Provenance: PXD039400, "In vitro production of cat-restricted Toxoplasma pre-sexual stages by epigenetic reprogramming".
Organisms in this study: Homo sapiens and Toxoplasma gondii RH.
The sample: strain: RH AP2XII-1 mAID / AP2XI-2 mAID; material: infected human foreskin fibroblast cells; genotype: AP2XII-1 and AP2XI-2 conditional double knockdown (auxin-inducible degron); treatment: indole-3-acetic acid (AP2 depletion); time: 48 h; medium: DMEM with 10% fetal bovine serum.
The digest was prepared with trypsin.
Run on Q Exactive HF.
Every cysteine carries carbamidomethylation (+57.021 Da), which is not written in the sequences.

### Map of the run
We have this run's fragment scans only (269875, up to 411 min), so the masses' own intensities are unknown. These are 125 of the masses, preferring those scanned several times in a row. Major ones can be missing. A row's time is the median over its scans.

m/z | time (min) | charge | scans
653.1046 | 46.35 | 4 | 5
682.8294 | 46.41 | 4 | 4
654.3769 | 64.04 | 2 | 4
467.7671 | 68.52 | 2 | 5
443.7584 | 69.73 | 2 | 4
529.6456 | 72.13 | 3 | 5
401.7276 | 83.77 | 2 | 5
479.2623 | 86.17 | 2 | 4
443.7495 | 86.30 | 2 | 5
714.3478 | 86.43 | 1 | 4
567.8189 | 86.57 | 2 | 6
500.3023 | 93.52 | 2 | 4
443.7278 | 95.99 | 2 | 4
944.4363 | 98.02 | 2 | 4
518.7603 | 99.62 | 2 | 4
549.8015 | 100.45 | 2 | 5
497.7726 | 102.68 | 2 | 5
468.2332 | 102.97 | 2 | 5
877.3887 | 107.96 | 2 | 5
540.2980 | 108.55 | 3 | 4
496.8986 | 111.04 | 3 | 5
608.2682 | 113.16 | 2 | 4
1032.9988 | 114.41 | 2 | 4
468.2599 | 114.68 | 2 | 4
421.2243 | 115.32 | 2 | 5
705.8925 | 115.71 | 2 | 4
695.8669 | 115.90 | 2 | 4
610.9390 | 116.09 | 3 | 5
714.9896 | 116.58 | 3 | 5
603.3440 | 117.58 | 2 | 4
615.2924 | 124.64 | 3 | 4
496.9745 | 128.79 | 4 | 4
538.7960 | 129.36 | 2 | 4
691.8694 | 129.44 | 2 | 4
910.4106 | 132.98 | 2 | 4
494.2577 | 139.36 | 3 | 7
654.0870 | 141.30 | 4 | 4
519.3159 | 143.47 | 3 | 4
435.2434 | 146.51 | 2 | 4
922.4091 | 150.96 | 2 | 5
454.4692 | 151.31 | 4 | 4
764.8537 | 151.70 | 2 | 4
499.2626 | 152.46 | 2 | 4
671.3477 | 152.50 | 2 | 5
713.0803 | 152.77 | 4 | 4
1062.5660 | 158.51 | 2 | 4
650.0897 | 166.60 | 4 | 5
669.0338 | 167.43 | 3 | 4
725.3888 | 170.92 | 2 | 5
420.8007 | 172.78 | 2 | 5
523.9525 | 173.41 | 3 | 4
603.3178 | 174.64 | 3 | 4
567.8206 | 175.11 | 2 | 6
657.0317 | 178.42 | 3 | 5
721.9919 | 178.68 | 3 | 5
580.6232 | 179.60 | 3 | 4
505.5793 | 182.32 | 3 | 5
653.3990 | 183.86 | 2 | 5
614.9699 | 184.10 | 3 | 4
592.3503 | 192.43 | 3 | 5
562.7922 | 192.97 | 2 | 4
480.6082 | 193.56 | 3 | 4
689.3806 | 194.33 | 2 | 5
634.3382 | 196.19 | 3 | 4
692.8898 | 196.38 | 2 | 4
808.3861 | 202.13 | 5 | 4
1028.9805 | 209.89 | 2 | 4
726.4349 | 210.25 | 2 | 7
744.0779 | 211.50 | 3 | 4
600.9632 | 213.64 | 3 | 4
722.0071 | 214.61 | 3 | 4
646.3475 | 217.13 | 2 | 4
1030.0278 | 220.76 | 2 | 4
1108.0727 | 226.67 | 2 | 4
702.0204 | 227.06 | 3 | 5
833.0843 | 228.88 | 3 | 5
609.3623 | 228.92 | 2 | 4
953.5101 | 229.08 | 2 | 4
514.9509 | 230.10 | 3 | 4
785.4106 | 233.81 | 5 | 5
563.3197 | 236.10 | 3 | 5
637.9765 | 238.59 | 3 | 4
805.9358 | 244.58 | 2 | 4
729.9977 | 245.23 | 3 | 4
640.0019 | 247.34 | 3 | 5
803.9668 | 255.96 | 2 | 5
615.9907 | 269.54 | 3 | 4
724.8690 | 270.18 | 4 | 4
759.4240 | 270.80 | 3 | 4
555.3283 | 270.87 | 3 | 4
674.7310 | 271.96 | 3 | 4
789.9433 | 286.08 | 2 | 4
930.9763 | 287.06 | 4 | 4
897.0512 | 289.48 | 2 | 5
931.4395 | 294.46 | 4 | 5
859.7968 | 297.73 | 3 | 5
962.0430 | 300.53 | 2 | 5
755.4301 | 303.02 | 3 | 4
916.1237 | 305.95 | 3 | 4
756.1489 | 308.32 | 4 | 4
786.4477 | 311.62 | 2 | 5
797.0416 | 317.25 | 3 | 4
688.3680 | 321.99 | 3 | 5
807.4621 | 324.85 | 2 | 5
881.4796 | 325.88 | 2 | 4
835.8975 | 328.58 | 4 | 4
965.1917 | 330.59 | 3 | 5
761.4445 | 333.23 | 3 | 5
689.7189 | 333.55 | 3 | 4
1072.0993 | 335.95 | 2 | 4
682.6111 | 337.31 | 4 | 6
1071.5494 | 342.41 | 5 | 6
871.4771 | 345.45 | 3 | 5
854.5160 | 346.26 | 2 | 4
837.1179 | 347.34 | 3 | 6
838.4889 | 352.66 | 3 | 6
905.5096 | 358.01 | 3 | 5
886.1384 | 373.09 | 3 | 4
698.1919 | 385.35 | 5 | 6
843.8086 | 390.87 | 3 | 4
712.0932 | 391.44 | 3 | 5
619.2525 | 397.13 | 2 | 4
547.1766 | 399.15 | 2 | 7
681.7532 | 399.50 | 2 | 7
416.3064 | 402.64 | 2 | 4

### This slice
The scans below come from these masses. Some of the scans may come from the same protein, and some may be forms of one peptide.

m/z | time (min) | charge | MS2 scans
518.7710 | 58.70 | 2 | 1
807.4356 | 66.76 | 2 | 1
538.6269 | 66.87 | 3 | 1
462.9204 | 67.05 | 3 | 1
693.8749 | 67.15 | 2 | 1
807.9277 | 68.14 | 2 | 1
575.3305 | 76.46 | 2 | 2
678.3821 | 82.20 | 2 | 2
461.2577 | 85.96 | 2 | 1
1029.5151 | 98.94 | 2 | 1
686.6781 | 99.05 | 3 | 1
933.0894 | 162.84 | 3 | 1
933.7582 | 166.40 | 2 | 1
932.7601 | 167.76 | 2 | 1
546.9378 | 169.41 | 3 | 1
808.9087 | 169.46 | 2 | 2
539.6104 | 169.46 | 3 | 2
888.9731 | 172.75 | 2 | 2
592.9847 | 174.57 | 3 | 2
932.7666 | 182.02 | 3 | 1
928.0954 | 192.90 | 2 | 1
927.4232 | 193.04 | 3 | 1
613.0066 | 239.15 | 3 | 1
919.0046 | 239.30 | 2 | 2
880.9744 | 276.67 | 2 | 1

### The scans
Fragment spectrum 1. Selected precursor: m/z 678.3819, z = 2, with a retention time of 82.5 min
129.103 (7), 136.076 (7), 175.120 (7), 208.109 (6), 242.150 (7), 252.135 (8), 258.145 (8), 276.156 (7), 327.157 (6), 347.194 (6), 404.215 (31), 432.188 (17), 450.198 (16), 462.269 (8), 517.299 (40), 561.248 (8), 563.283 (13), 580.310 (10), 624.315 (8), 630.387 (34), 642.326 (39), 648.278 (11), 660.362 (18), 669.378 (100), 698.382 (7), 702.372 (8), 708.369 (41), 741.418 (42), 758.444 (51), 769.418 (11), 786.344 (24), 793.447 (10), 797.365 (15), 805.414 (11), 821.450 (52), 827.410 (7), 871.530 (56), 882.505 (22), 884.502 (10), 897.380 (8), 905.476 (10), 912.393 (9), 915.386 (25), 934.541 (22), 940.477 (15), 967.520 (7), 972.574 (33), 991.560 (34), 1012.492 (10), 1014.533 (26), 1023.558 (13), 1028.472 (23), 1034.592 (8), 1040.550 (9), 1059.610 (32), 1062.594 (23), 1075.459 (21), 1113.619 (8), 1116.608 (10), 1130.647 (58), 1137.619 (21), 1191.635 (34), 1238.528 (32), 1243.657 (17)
What each peak is: 276.156 [y2+]; 347.194 [y3+]; 404.215 [y4+]; 517.299 [y5+]; 630.387 [y6+]; 758.444 [y7+]; 871.530 [y8+]; 972.574 [y9+]; 1059.610 [y10+]; 1130.647 [y11+]; 129.103 [y1-H2O+]; 258.145 [y2-H2O+]; 741.418 [y7-NH3+]; 1113.619 [y11-NH3+]; 208.109 [b2-H2O+]; 580.310 [b6-H2O+]; 708.369 [b7-H2O+]; 821.450 [b8-H2O+]; 934.541 [b9-H2O+]; 991.560 [b10-H2O+]; 1062.594 [b11-H2O+]; 1191.635 [b12-H2O+]; 669.378 [p-H2O++]; 242.150 [int IQ]
Leading candidate: QPASTIQILGAEK - very strong
Likely also present: DKLVGAIVYYDGQHNDAR [z=3] - 175.120 [y1+]; 797.365 [y7+]; 912.393 [y8+]; 1075.459 [y9+]; 1238.528 [y10+]

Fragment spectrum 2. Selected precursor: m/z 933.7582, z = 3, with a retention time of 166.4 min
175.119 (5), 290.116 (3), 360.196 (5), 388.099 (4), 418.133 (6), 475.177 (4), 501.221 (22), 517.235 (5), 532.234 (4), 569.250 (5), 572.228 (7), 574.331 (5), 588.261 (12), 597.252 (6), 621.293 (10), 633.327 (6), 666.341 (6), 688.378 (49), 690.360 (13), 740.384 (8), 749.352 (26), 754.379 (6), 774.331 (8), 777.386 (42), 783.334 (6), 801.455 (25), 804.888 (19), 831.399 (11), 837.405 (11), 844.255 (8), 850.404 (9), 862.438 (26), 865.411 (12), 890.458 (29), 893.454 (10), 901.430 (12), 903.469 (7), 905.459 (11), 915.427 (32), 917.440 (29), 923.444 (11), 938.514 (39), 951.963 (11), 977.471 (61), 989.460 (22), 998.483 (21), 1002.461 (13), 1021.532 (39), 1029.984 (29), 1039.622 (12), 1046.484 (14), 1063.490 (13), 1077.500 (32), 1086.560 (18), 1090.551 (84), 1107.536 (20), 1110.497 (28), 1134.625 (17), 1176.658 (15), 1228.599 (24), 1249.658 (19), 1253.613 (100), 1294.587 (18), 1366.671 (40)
What each peak is: 175.119 [y1+]; 360.196 [y3+]; 574.331 [y5+]; 688.378 [y6+]; 801.455 [y7+]; 938.514 [y8+]; 893.454 [y15++]; 1029.984 [y18++]; 290.116 [b3+]; 1249.658 [y11-CH4SO+]; 777.386 [y13-H2O++]
Leading candidate: MSAETSMGTDITEEDLM[Oxidation]HINTLANR with an M+3 precursor - strong

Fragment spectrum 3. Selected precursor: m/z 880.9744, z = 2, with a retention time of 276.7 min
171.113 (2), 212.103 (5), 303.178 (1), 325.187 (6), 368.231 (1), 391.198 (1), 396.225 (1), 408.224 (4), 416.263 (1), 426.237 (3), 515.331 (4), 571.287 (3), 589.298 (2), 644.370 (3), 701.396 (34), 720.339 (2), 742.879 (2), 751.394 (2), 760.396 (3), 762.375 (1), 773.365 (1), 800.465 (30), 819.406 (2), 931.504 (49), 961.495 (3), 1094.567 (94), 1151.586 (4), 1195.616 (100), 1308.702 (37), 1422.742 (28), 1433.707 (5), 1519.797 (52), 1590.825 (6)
What each peak is: 303.178 [y3+]; 416.263 [y4+]; 515.331 [y5+]; 644.370 [y6+]; 701.396 [y7+]; 800.465 [y8+]; 931.504 [y9+]; 1094.567 [y10+]; 1195.616 [y11+]; 1308.702 [y12+]; 1422.742 [y13+]; 1519.797 [y14+]; 760.396 [y14++]; 1590.825 [y15+]; 171.113 [b2+]; 751.394 [y14-H2O++]; 212.103 [int PN]; 325.187 [int PNL]; 396.225 [int APNL]; 426.237 [int PNLT]; 589.298 [int PNLTY]; 720.339 [int PNLTYM]
Leading candidate: AVAPNLTYMVGEVIGAR - very strong

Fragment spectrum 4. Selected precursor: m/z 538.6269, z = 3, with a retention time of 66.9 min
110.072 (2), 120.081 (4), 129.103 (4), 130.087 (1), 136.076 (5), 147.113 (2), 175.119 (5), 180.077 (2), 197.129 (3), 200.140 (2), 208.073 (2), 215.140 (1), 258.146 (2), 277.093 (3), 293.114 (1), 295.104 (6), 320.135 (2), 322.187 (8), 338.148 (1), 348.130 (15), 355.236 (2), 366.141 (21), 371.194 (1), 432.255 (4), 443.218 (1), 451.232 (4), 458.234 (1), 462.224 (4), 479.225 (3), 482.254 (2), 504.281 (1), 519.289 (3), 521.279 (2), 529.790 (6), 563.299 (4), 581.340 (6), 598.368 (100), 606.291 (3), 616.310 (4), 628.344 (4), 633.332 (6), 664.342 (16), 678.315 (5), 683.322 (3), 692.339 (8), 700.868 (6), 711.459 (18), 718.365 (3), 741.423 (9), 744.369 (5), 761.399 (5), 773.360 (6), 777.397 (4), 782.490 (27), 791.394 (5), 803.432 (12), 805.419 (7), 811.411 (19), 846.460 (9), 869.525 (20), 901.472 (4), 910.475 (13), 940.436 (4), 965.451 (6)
What each peak is: 175.119 [y1+]; 432.255 [y4+]; 519.289 [y5+]; 633.332 [y6+]; 761.399 [y7+]; 355.236 [b3+]; 616.310 [y6-NH3+]; 744.369 [y7-NH3+]
Leading candidate: LLQLEQQQNSGLSR - strong

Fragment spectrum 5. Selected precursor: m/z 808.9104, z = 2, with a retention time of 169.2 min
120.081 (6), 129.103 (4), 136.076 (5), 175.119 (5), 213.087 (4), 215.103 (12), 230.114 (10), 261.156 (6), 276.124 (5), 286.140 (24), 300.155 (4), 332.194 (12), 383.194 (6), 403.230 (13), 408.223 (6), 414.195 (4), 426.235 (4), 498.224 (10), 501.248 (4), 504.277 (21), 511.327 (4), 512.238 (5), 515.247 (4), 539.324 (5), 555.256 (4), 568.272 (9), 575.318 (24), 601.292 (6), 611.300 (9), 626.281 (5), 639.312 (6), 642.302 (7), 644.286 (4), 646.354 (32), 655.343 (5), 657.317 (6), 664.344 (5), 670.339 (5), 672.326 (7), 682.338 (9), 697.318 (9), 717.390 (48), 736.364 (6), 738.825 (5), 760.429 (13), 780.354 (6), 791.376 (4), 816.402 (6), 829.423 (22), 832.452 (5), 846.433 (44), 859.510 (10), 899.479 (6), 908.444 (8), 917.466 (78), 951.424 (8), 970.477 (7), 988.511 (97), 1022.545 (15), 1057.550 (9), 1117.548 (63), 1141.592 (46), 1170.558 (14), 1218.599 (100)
What each peak is: 261.156 [y3+]; 332.194 [y4+]; 403.230 [y5+]; 504.277 [y6+]; 575.318 [y7+]; 646.354 [y8+]; 717.390 [y9+]; 846.433 [y10+]; 917.466 [y11+]; 988.511 [y12+]; 1117.548 [y13+]; 1218.599 [y14+]; 215.103 [b2+]; 286.140 [b3+]; 129.103 [y1-H2O+]; 601.292 [y14-NH3++]; 611.300 [b6-H2O+]; 682.338 [b7-H2O+]; 300.155 [int DAL]
Leading candidate: VDALTEAAEAAATAAGGK - very strong

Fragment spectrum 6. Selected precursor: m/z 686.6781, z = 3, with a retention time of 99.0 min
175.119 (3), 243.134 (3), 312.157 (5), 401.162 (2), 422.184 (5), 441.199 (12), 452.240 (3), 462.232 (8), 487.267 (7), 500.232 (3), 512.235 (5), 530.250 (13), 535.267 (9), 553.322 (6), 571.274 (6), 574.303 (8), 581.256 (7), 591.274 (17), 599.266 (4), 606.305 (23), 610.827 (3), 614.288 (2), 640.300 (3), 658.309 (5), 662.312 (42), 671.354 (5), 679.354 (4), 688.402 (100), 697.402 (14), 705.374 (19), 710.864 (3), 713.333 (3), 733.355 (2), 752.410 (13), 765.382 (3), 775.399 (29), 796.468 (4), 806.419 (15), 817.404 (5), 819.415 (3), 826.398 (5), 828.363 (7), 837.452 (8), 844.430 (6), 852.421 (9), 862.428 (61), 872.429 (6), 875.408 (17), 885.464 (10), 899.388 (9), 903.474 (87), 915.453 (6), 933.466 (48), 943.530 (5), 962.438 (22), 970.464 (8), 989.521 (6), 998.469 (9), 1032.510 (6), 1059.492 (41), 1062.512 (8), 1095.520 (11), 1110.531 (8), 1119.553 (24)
What each peak is: 175.119 [y1+]; 422.184 [y3+]; 535.267 [y4+]; 606.305 [y5+]; 705.374 [y6+]; 806.419 [y7+]; 903.474 [y8+]; 452.240 [y8++]; 1032.510 [y9+]; 1119.553 [y10+]; 401.162 [b4+]; 500.232 [b5+]; 571.274 [b6+]; 658.309 [b7+]; 826.398 [b9+]; 885.464 [y8-H2O+]; 640.300 [b7-H2O+]
Leading candidate: AAEEVASPALSEPTVAISCR - very strong

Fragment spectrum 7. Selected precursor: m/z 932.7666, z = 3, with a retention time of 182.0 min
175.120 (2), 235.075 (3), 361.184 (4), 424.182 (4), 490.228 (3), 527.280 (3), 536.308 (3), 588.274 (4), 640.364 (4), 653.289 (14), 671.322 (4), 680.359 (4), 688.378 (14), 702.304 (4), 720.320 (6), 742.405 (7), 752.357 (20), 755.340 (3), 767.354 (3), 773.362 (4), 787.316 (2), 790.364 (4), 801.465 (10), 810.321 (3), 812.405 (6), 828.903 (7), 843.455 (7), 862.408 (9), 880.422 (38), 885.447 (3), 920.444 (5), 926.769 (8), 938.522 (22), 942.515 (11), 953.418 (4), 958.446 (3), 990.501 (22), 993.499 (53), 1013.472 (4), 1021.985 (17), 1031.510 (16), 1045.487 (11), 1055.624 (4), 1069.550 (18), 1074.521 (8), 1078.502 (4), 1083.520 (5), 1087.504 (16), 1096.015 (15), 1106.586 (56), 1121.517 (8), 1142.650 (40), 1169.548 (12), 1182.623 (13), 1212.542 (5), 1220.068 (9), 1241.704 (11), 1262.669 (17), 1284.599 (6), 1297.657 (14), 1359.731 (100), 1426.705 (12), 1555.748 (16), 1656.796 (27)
What each peak is: 175.120 [y1+]; 688.378 [y6+]; 801.465 [y7+]; 938.522 [y8+]; 1069.550 [y9+]; 1182.623 [y10+]; 1297.657 [y11+]; 1426.705 [y12+]; 1555.748 [y13+]; 1656.796 [y14+]; 828.903 [y14++]; 885.447 [y15++]; 993.499 [y17++]; 1021.985 [y18++]; 1087.504 [y19++]; 235.075 [b2+]; 1013.472 [y18-NH3++]; 1078.502 [y19-H2O++]; 926.769 [p-H2O+++]
Leading candidate: M[Oxidation]SAETSMGTDITEEDLMHINTLANR - strong

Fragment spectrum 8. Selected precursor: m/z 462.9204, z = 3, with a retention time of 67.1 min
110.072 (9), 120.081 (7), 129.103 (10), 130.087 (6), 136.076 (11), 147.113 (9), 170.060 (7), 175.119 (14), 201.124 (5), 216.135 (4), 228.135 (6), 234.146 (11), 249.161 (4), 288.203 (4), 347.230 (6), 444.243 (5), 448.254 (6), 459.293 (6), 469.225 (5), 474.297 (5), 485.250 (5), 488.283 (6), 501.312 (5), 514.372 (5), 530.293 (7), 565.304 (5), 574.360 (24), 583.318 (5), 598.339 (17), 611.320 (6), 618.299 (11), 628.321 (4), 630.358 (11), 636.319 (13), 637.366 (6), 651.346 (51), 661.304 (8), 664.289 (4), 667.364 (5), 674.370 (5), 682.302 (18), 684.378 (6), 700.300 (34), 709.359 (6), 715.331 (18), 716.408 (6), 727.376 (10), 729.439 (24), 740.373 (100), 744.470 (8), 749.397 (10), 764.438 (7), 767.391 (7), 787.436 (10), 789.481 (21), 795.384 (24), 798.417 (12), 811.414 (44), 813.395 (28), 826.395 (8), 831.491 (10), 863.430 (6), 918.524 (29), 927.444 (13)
What each peak is: 147.113 [y1+]; 234.146 [y2+]; 347.230 [y3+]; 574.360 [y5+]; 831.491 [y8+]; 918.524 [y9+]; 469.225 [b4+]; 700.300 [b7+]; 813.395 [b8+]; 129.103 [y1-H2O+]; 130.087 [y1-NH3+]; 216.135 [y2-H2O+]; 444.243 [y4-NH3+]; 628.321 [y12-H2O++]; 682.302 [b7-H2O+]; 749.397 [b8-CH4SO+]; 795.384 [b8-H2O+]; 110.072 [immonium H]
Leading candidate: LM[Oxidation]AHSGSLLNLSK - very strong

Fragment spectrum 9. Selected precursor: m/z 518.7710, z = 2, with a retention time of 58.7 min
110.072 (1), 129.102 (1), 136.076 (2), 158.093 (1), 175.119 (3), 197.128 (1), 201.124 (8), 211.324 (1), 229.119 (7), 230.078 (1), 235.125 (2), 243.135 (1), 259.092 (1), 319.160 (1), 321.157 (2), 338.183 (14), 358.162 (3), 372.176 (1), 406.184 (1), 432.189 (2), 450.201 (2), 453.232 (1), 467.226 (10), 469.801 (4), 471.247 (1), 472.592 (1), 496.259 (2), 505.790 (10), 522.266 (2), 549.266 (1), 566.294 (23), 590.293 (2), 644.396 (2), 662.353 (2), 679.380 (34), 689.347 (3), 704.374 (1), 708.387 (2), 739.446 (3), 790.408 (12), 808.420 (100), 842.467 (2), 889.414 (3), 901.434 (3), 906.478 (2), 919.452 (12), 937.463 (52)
What each peak is: 175.119 [y1+]; 338.183 [y2+]; 467.226 [y3+]; 566.294 [y4+]; 679.380 [y5+]; 808.420 [y6+]; 937.463 [y7+]; 229.119 [b2+]; 358.162 [b3+]; 471.247 [b4+]; 158.093 [y1-NH3+]; 321.157 [y2-NH3+]; 450.201 [y3-NH3+]; 549.266 [y4-NH3+]; 662.353 [y5-NH3+]; 790.408 [y6-H2O+]; 919.452 [y7-H2O+]; 453.232 [b4-H2O+]; 201.124 [a2+]; 243.135 [int EL]; 259.092 [int EE]; 372.176 [int EEL]; 136.076 [immonium Y]
Leading candidate: VEELVEYR - very strong

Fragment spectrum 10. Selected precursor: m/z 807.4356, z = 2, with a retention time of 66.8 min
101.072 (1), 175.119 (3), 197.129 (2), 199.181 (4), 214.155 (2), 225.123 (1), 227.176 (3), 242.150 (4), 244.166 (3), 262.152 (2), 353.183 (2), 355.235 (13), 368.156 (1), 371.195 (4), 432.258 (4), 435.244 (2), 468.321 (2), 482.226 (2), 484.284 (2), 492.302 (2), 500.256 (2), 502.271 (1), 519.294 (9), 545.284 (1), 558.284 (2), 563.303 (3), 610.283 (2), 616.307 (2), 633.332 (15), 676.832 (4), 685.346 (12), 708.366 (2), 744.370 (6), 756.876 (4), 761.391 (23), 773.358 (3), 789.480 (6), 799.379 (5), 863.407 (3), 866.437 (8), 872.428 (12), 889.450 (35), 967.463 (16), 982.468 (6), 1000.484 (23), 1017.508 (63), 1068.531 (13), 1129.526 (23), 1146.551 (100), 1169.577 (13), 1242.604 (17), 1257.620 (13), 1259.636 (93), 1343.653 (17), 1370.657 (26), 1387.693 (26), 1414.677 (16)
The same neutral mass as scan 4, at another charge and at about the same time. Shared peaks include scan 4's b3+, y1+, y4+, y5+, y6+ and y7+.
What each peak is: 175.119 [y1+]; 262.152 [y2+]; 432.258 [y4+]; 519.294 [y5+]; 633.332 [y6+]; 761.391 [y7+]; 889.450 [y8+]; 1017.508 [y9+]; 1146.551 [y10+]; 1259.636 [y11+]; 1387.693 [y12+]; 227.176 [b2+]; 355.235 [b3+]; 468.321 [b4+]; 616.307 [y6-NH3+]; 744.370 [y7-NH3+]; 872.428 [y8-NH3+]; 1000.484 [y9-NH3+]; 500.256 [y9-H2O++]; 1129.526 [y10-NH3+]; 1242.604 [y11-NH3+]; 1370.657 [y12-NH3+]; 685.346 [y12-H2O++]; 199.181 [a2+]; 214.155 [int LQ-CO]; 242.150 [int LQ]; 353.183 [int QLE-H2O]; 371.195 [int QLE]; 101.072 [immonium Q]
Leading candidate: LLQLEQQQNSGLSR - very strong
Likely also present: VPASSTTTSASEGIFR [z=2] - 197.129 [b2+]; 708.366 [y6+]; 866.437 [y8+]; 1068.531 [y10+]; 1169.577 [y11+]; 1343.653 [y13+]; 1414.677 [y14+]

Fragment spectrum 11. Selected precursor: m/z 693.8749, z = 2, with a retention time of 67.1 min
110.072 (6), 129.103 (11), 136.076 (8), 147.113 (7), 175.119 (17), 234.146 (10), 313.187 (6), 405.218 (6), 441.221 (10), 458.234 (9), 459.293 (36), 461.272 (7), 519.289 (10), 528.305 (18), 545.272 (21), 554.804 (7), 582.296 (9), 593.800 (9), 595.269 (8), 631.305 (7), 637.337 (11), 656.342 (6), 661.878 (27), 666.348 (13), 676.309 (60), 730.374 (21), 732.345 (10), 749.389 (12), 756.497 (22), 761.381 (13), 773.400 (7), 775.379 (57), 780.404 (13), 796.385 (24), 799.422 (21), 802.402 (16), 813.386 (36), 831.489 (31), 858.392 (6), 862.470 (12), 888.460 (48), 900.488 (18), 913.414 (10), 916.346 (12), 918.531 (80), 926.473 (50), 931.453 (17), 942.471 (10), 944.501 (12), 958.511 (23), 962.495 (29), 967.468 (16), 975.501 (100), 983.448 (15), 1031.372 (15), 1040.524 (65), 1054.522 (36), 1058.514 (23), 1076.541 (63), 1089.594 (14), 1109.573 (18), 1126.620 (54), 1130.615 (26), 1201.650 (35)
Same neutral mass as scan 8, in a different charge state and at about the same time. Recurring here: scan 8's b8+, y1+, y2+, y8+ and y9+.
What each peak is: 147.113 [y1+]; 234.146 [y2+]; 461.272 [y4+]; 831.489 [y8+]; 918.531 [y9+]; 528.305 [y10++]; 1126.620 [y11+]; 637.337 [y12++]; 813.386 [b8+]; 926.473 [b9+]; 1040.524 [b10+]; 129.103 [y1-H2O+]; 519.289 [y10-H2O++]; 1109.573 [y11-NH3+]; 554.804 [y11-H2O++]; 595.269 [b6-H2O+]; 661.878 [p-CH4SO++]; 110.072 [immonium H]
Leading candidate: LM[Oxidation]AHSGSLLNLSK - very strong

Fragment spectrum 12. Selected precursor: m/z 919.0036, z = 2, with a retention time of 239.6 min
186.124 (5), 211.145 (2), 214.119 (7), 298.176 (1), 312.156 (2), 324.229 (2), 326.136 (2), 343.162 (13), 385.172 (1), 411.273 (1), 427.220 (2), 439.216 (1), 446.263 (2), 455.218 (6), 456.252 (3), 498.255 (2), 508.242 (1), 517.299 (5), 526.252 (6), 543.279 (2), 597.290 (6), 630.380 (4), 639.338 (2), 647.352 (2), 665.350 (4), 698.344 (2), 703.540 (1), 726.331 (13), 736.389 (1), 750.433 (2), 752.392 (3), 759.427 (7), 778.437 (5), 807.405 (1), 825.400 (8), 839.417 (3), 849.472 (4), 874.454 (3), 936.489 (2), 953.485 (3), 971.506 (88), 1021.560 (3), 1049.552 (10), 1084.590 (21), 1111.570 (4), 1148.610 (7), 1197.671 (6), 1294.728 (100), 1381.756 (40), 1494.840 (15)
What each peak is: 446.263 [y4+]; 517.299 [y5+]; 630.380 [y6+]; 759.427 [y7+]; 874.454 [y8+]; 971.506 [y9+]; 1084.590 [y10+]; 1197.671 [y11+]; 1294.728 [y12+]; 1381.756 [y13+]; 1494.840 [y14+]; 214.119 [b2+]; 343.162 [b3+]; 543.279 [b5+]; 326.136 [b3-NH3+]; 439.216 [b4-NH3+]; 526.252 [b5-NH3+]; 736.389 [b7-NH3+]; 849.472 [b8-NH3+]; 186.124 [a2+]; 211.145 [int PL]; 298.176 [int LSP]; 324.229 [int PLL]; 427.220 [int ELSP]; 455.218 [int LPDE]; 597.290 [int PDEIAA]; 665.350 [int PLLPDE]
Leading candidate: NVELSPLLPDEIAAEVK - very strong

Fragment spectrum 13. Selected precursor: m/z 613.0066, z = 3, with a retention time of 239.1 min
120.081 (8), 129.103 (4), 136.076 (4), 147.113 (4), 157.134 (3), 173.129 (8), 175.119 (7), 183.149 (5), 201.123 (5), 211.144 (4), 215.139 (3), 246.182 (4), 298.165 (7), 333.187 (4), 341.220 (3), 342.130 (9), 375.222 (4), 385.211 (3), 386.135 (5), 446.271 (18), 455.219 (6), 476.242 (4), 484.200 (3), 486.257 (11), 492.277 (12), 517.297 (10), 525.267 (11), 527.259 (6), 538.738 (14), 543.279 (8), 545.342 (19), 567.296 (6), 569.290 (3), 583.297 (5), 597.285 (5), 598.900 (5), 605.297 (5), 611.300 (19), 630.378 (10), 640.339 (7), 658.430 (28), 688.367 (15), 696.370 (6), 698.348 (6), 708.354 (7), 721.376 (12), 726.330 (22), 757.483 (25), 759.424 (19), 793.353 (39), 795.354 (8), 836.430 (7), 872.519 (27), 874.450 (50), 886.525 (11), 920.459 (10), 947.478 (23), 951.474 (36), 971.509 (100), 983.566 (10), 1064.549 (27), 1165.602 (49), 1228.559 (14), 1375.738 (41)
Same neutral mass as scan 12, in a different charge state and at about the same time. The peaks in common include scan 12's b5+, y5+, y6+, y7+, y8+ and y9+.
What each peak is: 147.113 [y1+]; 246.182 [y2+]; 375.222 [y3+]; 517.297 [y5+]; 630.378 [y6+]; 759.424 [y7+]; 874.450 [y8+]; 971.509 [y9+]; 486.257 [y9++]; 543.279 [b5+]; 640.339 [b6+]; 129.103 [y1-H2O+]; 525.267 [b5-H2O+]; 342.130 [int PDE]; 385.211 [int EIAA]; 597.285 [int PDEIAA]
Leading candidate: NVELSPLLPDEIAAEVK - very strong

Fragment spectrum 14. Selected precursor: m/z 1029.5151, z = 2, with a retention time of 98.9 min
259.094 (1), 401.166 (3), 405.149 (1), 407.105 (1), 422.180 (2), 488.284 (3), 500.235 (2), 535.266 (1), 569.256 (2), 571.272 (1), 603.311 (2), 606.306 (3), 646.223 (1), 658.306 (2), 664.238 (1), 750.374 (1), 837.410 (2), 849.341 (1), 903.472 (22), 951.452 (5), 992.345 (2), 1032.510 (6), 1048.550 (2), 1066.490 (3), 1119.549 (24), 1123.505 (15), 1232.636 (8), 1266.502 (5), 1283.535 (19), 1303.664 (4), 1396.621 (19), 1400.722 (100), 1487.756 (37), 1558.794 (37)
Same neutral mass as scan 6, in a different charge state and at about the same time. Recurring here: that scan's b6+, b7+, y3+, y4+, y5+, y8+, y9+ and y10+.
What each peak is: 422.180 [y3+]; 535.266 [y4+]; 606.306 [y5+]; 903.472 [y8+]; 1032.510 [y9+]; 1119.549 [y10+]; 1232.636 [y11+]; 1303.664 [y12+]; 1400.722 [y13+]; 1487.756 [y14+]; 1558.794 [y15+]; 401.166 [b4+]; 500.235 [b5+]; 571.272 [b6+]; 658.306 [b7+]; 259.094 [int EE]
Leading candidate: AAEEVASPALSEPTVAISCR - very strong

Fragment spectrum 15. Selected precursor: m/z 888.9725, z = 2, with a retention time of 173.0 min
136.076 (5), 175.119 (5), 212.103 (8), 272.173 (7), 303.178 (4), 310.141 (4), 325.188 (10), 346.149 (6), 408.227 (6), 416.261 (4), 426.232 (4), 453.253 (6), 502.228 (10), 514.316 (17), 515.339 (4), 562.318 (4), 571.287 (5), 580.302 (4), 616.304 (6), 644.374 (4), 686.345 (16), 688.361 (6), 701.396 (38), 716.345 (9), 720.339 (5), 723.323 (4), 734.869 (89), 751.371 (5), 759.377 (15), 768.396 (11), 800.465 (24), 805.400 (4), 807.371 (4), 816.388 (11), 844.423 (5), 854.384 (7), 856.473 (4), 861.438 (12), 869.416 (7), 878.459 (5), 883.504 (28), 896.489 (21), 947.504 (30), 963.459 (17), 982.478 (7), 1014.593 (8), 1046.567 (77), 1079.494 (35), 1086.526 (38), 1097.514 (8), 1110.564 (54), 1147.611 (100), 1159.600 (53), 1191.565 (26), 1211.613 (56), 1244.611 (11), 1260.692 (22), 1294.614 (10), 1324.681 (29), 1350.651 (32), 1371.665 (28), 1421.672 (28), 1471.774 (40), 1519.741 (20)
Against scan 3, the neutral mass is about 16.00 Da heavier. The peaks in common include scan 3's y3+, y4+, y6+, y7+ and y8+. Moved by the same mass, divided by the ion's charge: scan 3's y9+ to 947.504, y10+ to 1110.564, y11+ to 1211.613, y14++ to 768.396.
What each peak is: 175.119 [y1+]; 303.178 [y3+]; 416.261 [y4+]; 644.374 [y6+]; 701.396 [y7+]; 800.465 [y8+]; 947.504 [y9+]; 1110.564 [y10+]; 1211.613 [y11+]; 768.396 [y14++]; 883.504 [y9-CH4SO+]; 1046.567 [y10-CH4SO+]; 1147.611 [y11-CH4SO+]; 1260.692 [y12-CH4SO+]; 1244.611 [b12-H2O+]; 325.188 [int PNL]; 136.076 [immonium Y]
Leading candidate: AVAPNLTYM[Oxidation]VGEVIGAR - very strong

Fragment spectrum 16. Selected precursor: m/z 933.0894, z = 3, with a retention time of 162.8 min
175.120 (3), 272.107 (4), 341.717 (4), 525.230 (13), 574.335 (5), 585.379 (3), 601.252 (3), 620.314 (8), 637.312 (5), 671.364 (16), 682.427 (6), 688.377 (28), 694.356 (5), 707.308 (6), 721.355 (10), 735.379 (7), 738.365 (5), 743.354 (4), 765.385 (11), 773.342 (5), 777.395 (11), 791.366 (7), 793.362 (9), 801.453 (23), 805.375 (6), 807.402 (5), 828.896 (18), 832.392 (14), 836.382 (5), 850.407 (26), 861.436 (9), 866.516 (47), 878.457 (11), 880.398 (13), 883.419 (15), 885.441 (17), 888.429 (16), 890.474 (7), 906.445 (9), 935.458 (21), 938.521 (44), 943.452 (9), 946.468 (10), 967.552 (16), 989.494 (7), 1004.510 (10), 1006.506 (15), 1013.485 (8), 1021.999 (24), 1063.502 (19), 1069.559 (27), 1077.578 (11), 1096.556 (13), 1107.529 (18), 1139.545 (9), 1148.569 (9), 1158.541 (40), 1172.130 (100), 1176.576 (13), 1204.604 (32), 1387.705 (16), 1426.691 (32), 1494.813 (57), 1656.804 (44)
What each peak is: 175.120 [y1+]; 574.335 [y5+]; 688.377 [y6+]; 801.453 [y7+]; 938.521 [y8+]; 1069.559 [y9+]; 1426.691 [y12+]; 1656.804 [y14+]; 828.896 [y14++]; 885.441 [y15++]; 1021.999 [y18++]; 836.382 [y22+++]; 1013.485 [y18-NH3++]; 272.107 [b3-H2O+]
Leading candidate: MSAETSM[Oxidation]GTDITEEDLMHINTLANR with an M+1 precursor - strong

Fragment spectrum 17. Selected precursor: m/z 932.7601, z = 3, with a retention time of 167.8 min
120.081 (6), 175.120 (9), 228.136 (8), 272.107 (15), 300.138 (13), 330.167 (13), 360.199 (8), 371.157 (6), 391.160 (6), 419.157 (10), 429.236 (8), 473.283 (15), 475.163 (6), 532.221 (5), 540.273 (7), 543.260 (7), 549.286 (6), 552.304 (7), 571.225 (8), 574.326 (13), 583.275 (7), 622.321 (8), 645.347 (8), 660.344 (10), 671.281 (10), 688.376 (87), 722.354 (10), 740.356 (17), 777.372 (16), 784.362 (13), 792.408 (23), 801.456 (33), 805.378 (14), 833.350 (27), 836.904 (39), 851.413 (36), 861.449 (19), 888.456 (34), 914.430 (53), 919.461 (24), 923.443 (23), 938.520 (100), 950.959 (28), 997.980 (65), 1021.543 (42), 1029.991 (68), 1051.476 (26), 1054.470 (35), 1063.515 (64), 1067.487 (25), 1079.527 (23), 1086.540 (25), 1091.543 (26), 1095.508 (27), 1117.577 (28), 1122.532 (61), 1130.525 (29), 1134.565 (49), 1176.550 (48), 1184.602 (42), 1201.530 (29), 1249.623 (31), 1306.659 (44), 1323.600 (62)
The same precursor as scan 7, but 14 min earlier. A modification may sit on another residue here, which would move the fragments between the two sites. Recurring here: scan 7's y1+, y6+, y7+ and y8+.
What each peak is: 175.120 [y1+]; 360.199 [y3+]; 473.283 [y4+]; 574.326 [y5+]; 688.376 [y6+]; 801.456 [y7+]; 938.520 [y8+]; 836.904 [y14++]; 950.959 [y16++]; 1029.991 [y18++]; 1095.508 [y19++]; 419.157 [b4+]; 777.372 [y13-H2O++]; 1063.515 [y19-CH4SO++]; 1130.525 [y20-NH3++]; 272.107 [b3-H2O+]; 330.167 [int TDI]; 475.163 [int TEED]
Leading candidate: MSAETSMGTDITEEDLM[Oxidation]HINTLANR - very strong

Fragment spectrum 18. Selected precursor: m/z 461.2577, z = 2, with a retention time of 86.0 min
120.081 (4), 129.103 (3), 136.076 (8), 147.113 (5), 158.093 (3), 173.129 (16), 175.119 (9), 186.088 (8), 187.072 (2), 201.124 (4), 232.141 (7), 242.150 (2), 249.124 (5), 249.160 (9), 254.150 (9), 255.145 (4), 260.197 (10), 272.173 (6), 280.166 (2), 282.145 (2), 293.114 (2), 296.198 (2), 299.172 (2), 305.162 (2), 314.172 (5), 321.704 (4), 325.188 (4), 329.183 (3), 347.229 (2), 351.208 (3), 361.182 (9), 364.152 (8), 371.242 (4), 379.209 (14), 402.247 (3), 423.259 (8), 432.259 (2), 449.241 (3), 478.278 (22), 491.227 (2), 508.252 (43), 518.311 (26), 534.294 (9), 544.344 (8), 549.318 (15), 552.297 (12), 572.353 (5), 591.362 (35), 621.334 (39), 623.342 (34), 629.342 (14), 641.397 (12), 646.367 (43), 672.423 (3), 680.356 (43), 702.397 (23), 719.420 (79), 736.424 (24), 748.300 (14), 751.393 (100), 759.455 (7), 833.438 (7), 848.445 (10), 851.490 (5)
What each peak is: 147.113 [y1+]; 260.197 [y2+]; 423.259 [y3+]; 623.342 [y5+]; 736.424 [y6+]; 186.088 [b2+]; 299.172 [b3+]; 129.103 [y1-H2O+]; 534.294 [y4-H2O+]; 833.438 [y7-NH3+]; 282.145 [b3-NH3+]; 158.093 [a2+]; 136.076 [immonium Y]
Leading candidate: ANLAEYLK - very strong
Likely also present: APAMFNIR [z=2] - 175.119 [y1+]; 402.247 [y3+]; 549.318 [y4+]; 680.356 [y5+]; 751.393 [y6+]; 848.445 [y7+]

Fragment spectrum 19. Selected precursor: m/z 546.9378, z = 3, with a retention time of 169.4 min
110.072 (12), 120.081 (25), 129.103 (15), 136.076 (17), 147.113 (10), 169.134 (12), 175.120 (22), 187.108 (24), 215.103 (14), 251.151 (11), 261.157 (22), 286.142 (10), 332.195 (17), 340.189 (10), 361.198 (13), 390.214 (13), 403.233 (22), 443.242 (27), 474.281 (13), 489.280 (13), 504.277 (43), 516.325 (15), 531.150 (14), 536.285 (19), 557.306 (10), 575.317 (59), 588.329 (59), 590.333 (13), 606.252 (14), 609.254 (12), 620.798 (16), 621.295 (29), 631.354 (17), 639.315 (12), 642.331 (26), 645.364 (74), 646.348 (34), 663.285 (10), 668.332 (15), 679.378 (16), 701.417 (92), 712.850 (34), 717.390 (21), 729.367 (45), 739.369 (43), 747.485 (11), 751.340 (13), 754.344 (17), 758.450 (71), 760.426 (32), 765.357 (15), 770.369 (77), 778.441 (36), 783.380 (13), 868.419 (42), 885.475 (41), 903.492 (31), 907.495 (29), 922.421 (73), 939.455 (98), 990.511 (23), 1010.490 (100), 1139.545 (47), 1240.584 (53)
Relative to scan 5, the neutral mass is about 21.99 Da heavier. Shared peaks include that scan's b3+, y3+, y4+, y5+, y6+, y7+, y8+ and y9+. Shifted by that mass: that scan's y10+ to 868.419, y11+ to 939.455, y12+ to 1010.490, y13+ to 1139.545, y14+ to 1240.584.
What each peak is: 147.113 [y1+]; 261.157 [y3+]; 332.195 [y4+]; 403.233 [y5+]; 504.277 [y6+]; 575.317 [y7+]; 646.348 [y8+]; 717.390 [y9+]; 868.419 [y10+]; 939.455 [y11+]; 1010.490 [y12+]; 1139.545 [y13+]; 1240.584 [y14+]; 620.798 [y14++]; 712.850 [y16++]; 770.369 [y17++]; 215.103 [b2+]; 286.142 [b3+]; 922.421 [b9+]; 129.103 [y1-H2O+]; 557.306 [y7-H2O+]; 668.332 [y15-H2O++]; 187.108 [a2+]
Leading candidate: VDALTEAAEAAATAAGGK with a sodium ion in place of a proton (+21.982 Da); the site is not settled - strong

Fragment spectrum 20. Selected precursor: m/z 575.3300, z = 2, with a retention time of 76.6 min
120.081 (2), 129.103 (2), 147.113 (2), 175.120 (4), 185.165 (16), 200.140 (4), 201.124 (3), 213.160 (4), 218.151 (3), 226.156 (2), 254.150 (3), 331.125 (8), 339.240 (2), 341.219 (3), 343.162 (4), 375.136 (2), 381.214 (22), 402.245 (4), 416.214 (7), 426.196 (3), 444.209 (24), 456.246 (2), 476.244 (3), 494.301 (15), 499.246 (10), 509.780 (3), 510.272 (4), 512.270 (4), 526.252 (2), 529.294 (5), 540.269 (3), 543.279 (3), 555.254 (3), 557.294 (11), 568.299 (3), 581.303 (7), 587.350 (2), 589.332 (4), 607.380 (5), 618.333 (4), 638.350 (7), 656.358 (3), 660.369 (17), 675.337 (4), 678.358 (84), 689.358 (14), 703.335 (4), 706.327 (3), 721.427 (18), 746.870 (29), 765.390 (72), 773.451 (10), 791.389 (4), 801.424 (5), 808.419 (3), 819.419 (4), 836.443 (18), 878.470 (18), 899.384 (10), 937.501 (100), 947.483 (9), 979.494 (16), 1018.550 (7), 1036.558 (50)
What each peak is: 147.113 [y1+]; 218.151 [y2+]; 381.214 [y3+]; 494.301 [y4+]; 607.380 [y5+]; 721.427 [y6+]; 836.443 [y7+]; 937.501 [y8+]; 1036.558 [y9+]; 213.160 [b2+]; 543.279 [b5+]; 656.358 [b6+]; 129.103 [y1-H2O+]; 200.140 [y2-H2O+]; 201.124 [y2-NH3+]; 819.419 [y7-NH3+]; 1018.550 [y9-H2O+]; 509.780 [y9-H2O++]; 510.272 [y9-NH3++]; 526.252 [b5-NH3+]; 638.350 [b6-H2O+]; 185.165 [a2+]; 331.125 [int TDN]; 341.219 [int NLI]; 343.162 [int DNL]; 444.209 [int TDNL]; 456.246 [int DNLI]
Leading candidate: IVTDNLIYAK - very strong
Likely also present: LGTLSPAFSTR [z=2] - 175.120 [y1+]; 581.303 [y5+]; 678.358 [y6+]; 765.390 [y7+]; 878.470 [y8+]

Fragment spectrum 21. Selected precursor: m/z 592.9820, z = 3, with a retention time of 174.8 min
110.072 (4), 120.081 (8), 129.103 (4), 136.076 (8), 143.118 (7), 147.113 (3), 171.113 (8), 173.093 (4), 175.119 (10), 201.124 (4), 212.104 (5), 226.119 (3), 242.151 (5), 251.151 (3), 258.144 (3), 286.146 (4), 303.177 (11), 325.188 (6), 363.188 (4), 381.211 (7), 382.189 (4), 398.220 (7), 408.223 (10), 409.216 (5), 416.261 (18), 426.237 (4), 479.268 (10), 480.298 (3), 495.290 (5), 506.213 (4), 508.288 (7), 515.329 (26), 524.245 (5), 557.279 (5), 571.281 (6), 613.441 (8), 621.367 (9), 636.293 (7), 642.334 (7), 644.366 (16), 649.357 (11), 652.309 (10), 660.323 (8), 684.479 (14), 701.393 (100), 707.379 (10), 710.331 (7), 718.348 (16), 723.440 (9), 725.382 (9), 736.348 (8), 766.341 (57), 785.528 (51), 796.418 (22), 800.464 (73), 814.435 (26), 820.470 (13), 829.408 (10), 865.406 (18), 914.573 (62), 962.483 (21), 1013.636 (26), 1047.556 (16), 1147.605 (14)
Same neutral mass as scan 15, in a different charge state, but 2 min later. Shared peaks include that scan's y1+, y3+, y4+, y7+ and y8+.
What each peak is: 175.119 [y1+]; 303.177 [y3+]; 416.261 [y4+]; 515.329 [y5+]; 701.393 [y7+]; 800.464 [y8+]; 171.113 [b2+]; 242.151 [b3+]; 1147.605 [y11-CH4SO+]; 143.118 [a2+]; 325.188 [int PNL]; 426.237 [int PNLT]; 136.076 [immonium Y]
Leading candidate: AVAPNLTYM[Oxidation]VGEVIGAR - very strong
Likely also present: TAVETAVLLLR [z=2] - 173.093 [b2+]; 613.441 [y5+]; 684.479 [y6+]; 785.528 [y7+]; 914.573 [y8+]; 1013.636 [y9+]

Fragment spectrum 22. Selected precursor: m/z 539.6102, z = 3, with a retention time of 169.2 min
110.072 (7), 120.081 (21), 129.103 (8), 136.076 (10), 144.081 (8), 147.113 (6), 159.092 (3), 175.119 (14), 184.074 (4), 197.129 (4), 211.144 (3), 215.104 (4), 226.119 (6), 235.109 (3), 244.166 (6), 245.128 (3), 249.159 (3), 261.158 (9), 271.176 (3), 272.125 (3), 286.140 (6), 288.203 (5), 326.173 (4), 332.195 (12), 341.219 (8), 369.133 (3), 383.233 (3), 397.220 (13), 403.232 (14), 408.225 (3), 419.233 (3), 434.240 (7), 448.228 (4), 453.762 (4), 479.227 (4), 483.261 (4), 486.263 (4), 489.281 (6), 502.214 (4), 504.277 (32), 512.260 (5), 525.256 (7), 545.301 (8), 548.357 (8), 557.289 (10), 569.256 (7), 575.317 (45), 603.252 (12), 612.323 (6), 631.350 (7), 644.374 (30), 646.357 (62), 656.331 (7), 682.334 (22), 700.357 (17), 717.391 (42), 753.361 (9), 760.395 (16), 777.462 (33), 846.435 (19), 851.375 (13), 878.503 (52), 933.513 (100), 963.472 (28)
The same neutral mass as scan 5, at another charge and at about the same time. Recurring here: that scan's y3+, y4+, y5+, y6+, y7+, y8+, y9+ and y10+.
What each peak is: 147.113 [y1+]; 261.158 [y3+]; 332.195 [y4+]; 403.232 [y5+]; 504.277 [y6+]; 575.317 [y7+]; 646.357 [y8+]; 717.391 [y9+]; 846.435 [y10+]; 215.104 [b2+]; 286.140 [b3+]; 700.357 [b7+]; 129.103 [y1-H2O+]; 486.263 [y6-H2O+]; 682.334 [b7-H2O+]; 272.125 [int EAA]
Leading candidate: VDALTEAAEAAATAAGGK - very strong

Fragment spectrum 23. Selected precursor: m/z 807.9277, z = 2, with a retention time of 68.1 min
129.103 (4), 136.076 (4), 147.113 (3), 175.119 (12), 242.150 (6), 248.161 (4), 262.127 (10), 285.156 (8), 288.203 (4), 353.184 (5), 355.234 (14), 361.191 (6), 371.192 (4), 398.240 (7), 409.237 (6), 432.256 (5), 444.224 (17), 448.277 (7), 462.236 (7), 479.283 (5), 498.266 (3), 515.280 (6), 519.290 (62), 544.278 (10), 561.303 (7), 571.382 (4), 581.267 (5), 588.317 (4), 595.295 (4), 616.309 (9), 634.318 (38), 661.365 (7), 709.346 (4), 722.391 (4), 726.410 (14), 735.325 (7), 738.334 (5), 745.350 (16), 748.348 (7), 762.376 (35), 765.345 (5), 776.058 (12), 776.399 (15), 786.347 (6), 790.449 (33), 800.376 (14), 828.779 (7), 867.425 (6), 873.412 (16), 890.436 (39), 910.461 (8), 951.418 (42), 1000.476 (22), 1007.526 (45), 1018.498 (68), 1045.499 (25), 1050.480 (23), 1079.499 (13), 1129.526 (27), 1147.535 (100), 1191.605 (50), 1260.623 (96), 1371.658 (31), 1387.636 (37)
Against scan 4, the neutral mass is about 0.98 Da heavier. Shared peaks include scan 4's b3+, y1+, y4+ and y5+. Shifted by that mass: that scan's y6+ to 634.318, y7+ to 762.376.
What each peak is: 175.119 [y1+]; 432.256 [y4+]; 519.290 [y5+]; 634.318 [y6+]; 762.376 [y7+]; 890.436 [y8+]; 1018.498 [y9+]; 1147.535 [y10+]; 1260.623 [y11+]; 355.234 [b3+]; 616.309 [y6-H2O+]; 745.350 [y7-NH3+]; 873.412 [y8-NH3+]; 1000.476 [y9-H2O+]; 1129.526 [y10-H2O+]; 1371.658 [y12-NH3+]; 242.150 [int LQ]; 353.184 [int QLE-H2O]; 371.192 [int QLE]
Leading candidate: LLQLEQQQN[Deamidated]SGLSR - very strong

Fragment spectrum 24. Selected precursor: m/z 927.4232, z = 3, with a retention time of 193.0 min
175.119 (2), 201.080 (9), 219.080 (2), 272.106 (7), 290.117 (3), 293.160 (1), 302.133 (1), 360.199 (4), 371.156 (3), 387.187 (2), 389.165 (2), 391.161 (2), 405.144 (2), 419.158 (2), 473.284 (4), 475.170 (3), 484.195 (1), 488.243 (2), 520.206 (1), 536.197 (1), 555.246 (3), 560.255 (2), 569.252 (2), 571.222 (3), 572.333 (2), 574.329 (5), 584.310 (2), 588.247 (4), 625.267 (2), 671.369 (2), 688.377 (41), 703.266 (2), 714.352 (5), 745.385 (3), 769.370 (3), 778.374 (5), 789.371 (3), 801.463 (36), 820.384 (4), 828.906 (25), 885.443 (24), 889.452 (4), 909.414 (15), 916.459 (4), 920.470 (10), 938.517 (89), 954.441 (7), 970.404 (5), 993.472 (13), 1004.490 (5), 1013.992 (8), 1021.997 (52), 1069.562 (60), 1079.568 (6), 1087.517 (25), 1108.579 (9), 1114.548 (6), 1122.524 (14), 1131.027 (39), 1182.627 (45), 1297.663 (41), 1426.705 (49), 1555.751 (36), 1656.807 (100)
Relative to scan 17, the neutral mass is about 16.01 Da lighter. The peaks in common include scan 17's b4+, y1+, y3+, y4+, y5+, y6+, y7+ and y8+. Shifted by that mass, divided by the ion's charge: that scan's y14++ to 828.906, y18++ to 1021.997, y19++ to 1087.517.
What each peak is: 175.119 [y1+]; 360.199 [y3+]; 473.284 [y4+]; 574.329 [y5+]; 688.377 [y6+]; 801.463 [y7+]; 938.517 [y8+]; 1069.562 [y9+]; 1182.627 [y10+]; 1297.663 [y11+]; 1426.705 [y12+]; 1555.751 [y13+]; 778.374 [y13++]; 1656.807 [y14+]; 828.906 [y14++]; 885.443 [y15++]; 993.472 [y17++]; 1021.997 [y18++]; 1087.517 [y19++]; 1131.027 [y20++]; 219.080 [b2+]; 290.117 [b3+]; 419.158 [b4+]; 520.206 [b5+]; 769.370 [y13-H2O++]; 820.384 [y14-NH3++]; 1122.524 [y20-NH3++]; 272.106 [b3-H2O+]; 302.133 [int AET]; 387.187 [int GTDI]; 389.165 [int SAET]; 405.144 [int MGTD]; 475.170 [int TEED]
Leading candidate: MSAETSMGTDITEEDLMHINTLANR - very strong

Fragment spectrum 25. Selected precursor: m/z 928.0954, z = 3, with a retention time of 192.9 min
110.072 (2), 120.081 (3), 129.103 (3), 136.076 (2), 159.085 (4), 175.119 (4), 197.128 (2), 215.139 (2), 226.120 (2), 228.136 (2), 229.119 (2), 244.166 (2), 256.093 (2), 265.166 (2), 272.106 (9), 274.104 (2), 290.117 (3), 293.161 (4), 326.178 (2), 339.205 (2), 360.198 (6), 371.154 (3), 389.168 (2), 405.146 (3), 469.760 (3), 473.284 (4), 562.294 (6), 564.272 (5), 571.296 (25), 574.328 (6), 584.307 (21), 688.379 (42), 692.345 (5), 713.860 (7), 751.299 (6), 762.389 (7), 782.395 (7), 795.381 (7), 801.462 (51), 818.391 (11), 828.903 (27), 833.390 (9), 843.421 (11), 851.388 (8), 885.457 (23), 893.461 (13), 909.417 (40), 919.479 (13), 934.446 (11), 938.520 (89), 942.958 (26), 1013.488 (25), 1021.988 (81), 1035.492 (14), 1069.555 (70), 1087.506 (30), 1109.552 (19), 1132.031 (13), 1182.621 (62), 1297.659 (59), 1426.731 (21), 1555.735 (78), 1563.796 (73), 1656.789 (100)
What each peak is: 175.119 [y1+]; 360.198 [y3+]; 473.284 [y4+]; 574.328 [y5+]; 688.379 [y6+]; 801.462 [y7+]; 938.520 [y8+]; 469.760 [y8++]; 1069.555 [y9+]; 1182.621 [y10+]; 1297.659 [y11+]; 1426.731 [y12+]; 713.860 [y12++]; 1555.735 [y13+]; 1656.789 [y14+]; 828.903 [y14++]; 885.457 [y15++]; 942.958 [y16++]; 1021.988 [y18++]; 1087.506 [y19++]; 290.117 [b3+]; 934.446 [y16-NH3++]; 1013.488 [y18-NH3++]; 272.106 [b3-H2O+]; 197.128 [int IT-H2O]; 215.139 [int IT]; 228.136 [int IN]; 229.119 [int DI]; 256.093 [int GTD-H2O]; 274.104 [int GTD]; 389.168 [int SAET]; 405.146 [int MGTD]; 110.072 [immonium H]
Leading candidate: MSAETSMGTDITEEDLMHINTLANR with an M+2 precursor - very strong

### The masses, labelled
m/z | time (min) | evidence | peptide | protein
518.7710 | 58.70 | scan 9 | VEELVEYR | Nucleolar protein NOP5, putative (B9QF67)
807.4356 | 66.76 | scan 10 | LLQLEQQQNSGLSR | Nucleolar protein NOP5, putative (B9QF67)
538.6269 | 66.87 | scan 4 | LLQLEQQQNSGLSR | Nucleolar protein NOP5, putative (B9QF67)
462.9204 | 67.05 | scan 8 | LM[Oxidation]AHSGSLLNLSK | Nucleolar protein NOP5, putative (B9QF67)
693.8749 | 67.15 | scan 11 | LM[Oxidation]AHSGSLLNLSK | Nucleolar protein NOP5, putative (B9QF67)
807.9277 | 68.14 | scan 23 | LLQLEQQQN[Deamidated]SGLSR | Nucleolar protein NOP5, putative (B9QF67)
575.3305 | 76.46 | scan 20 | IVTDNLIYAK | Nucleolar protein NOP5, putative (B9QF67)
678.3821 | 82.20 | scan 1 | QPASTIQILGAEK | Nucleolar protein NOP5, putative (B9QF67)
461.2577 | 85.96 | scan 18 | ANLAEYLK | Nucleolar protein NOP5, putative (B9QF67)
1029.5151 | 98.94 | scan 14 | AAEEVASPALSEPTVAISCR | Nucleolar protein NOP5, putative (B9QF67)
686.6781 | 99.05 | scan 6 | AAEEVASPALSEPTVAISCR | Nucleolar protein NOP5, putative (B9QF67)
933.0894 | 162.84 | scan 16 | MSAETSM[Oxidation]GTDITEEDLMHINTLANR with an M+1 precursor | Nucleolar protein NOP5, putative (B9QF67)
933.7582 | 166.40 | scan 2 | MSAETSMGTDITEEDLM[Oxidation]HINTLANR with an M+3 precursor | Nucleolar protein NOP5, putative (B9QF67)
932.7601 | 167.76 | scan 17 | MSAETSMGTDITEEDLM[Oxidation]HINTLANR | Nucleolar protein NOP5, putative (B9QF67)
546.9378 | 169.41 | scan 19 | VDALTEAAEAAATAAGGK plus a sodium ion in place of a proton (+21.982 Da), site not determined | Nucleolar protein NOP5, putative (B9QF67)
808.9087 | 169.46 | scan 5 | VDALTEAAEAAATAAGGK | Nucleolar protein NOP5, putative (B9QF67)
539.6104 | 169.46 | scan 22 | VDALTEAAEAAATAAGGK | Nucleolar protein NOP5, putative (B9QF67)
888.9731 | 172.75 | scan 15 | AVAPNLTYM[Oxidation]VGEVIGAR | Nucleolar protein NOP5, putative (B9QF67)
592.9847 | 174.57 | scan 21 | AVAPNLTYM[Oxidation]VGEVIGAR | Nucleolar protein NOP5, putative (B9QF67)
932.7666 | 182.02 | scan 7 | M[Oxidation]SAETSMGTDITEEDLMHINTLANR | Nucleolar protein NOP5, putative (B9QF67)
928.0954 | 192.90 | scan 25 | MSAETSMGTDITEEDLMHINTLANR with an M+2 precursor | Nucleolar protein NOP5, putative (B9QF67)
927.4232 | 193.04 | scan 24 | MSAETSMGTDITEEDLMHINTLANR | Nucleolar protein NOP5, putative (B9QF67)
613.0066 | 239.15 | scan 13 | NVELSPLLPDEIAAEVK | Nucleolar protein NOP5, putative (B9QF67)
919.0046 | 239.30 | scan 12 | NVELSPLLPDEIAAEVK | Nucleolar protein NOP5, putative (B9QF67)
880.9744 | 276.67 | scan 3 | AVAPNLTYMVGEVIGAR | Nucleolar protein NOP5, putative (B9QF67)

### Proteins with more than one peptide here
- Scans 1, 2, 3, 4, 5, 6, 7, 8, 9, 10, 11, 12, 13, 14, 15, 16, 17, 18, 19, 20, 21, 22, 23, 24 and 25: 11 peptides of Nucleolar protein NOP5, putative (BN1205_043760, B9QF67, Toxoplasma gondii). These scans cover residues 201-210, 223-280, 285-327, 376-413 and 420-433 of its 490 residues.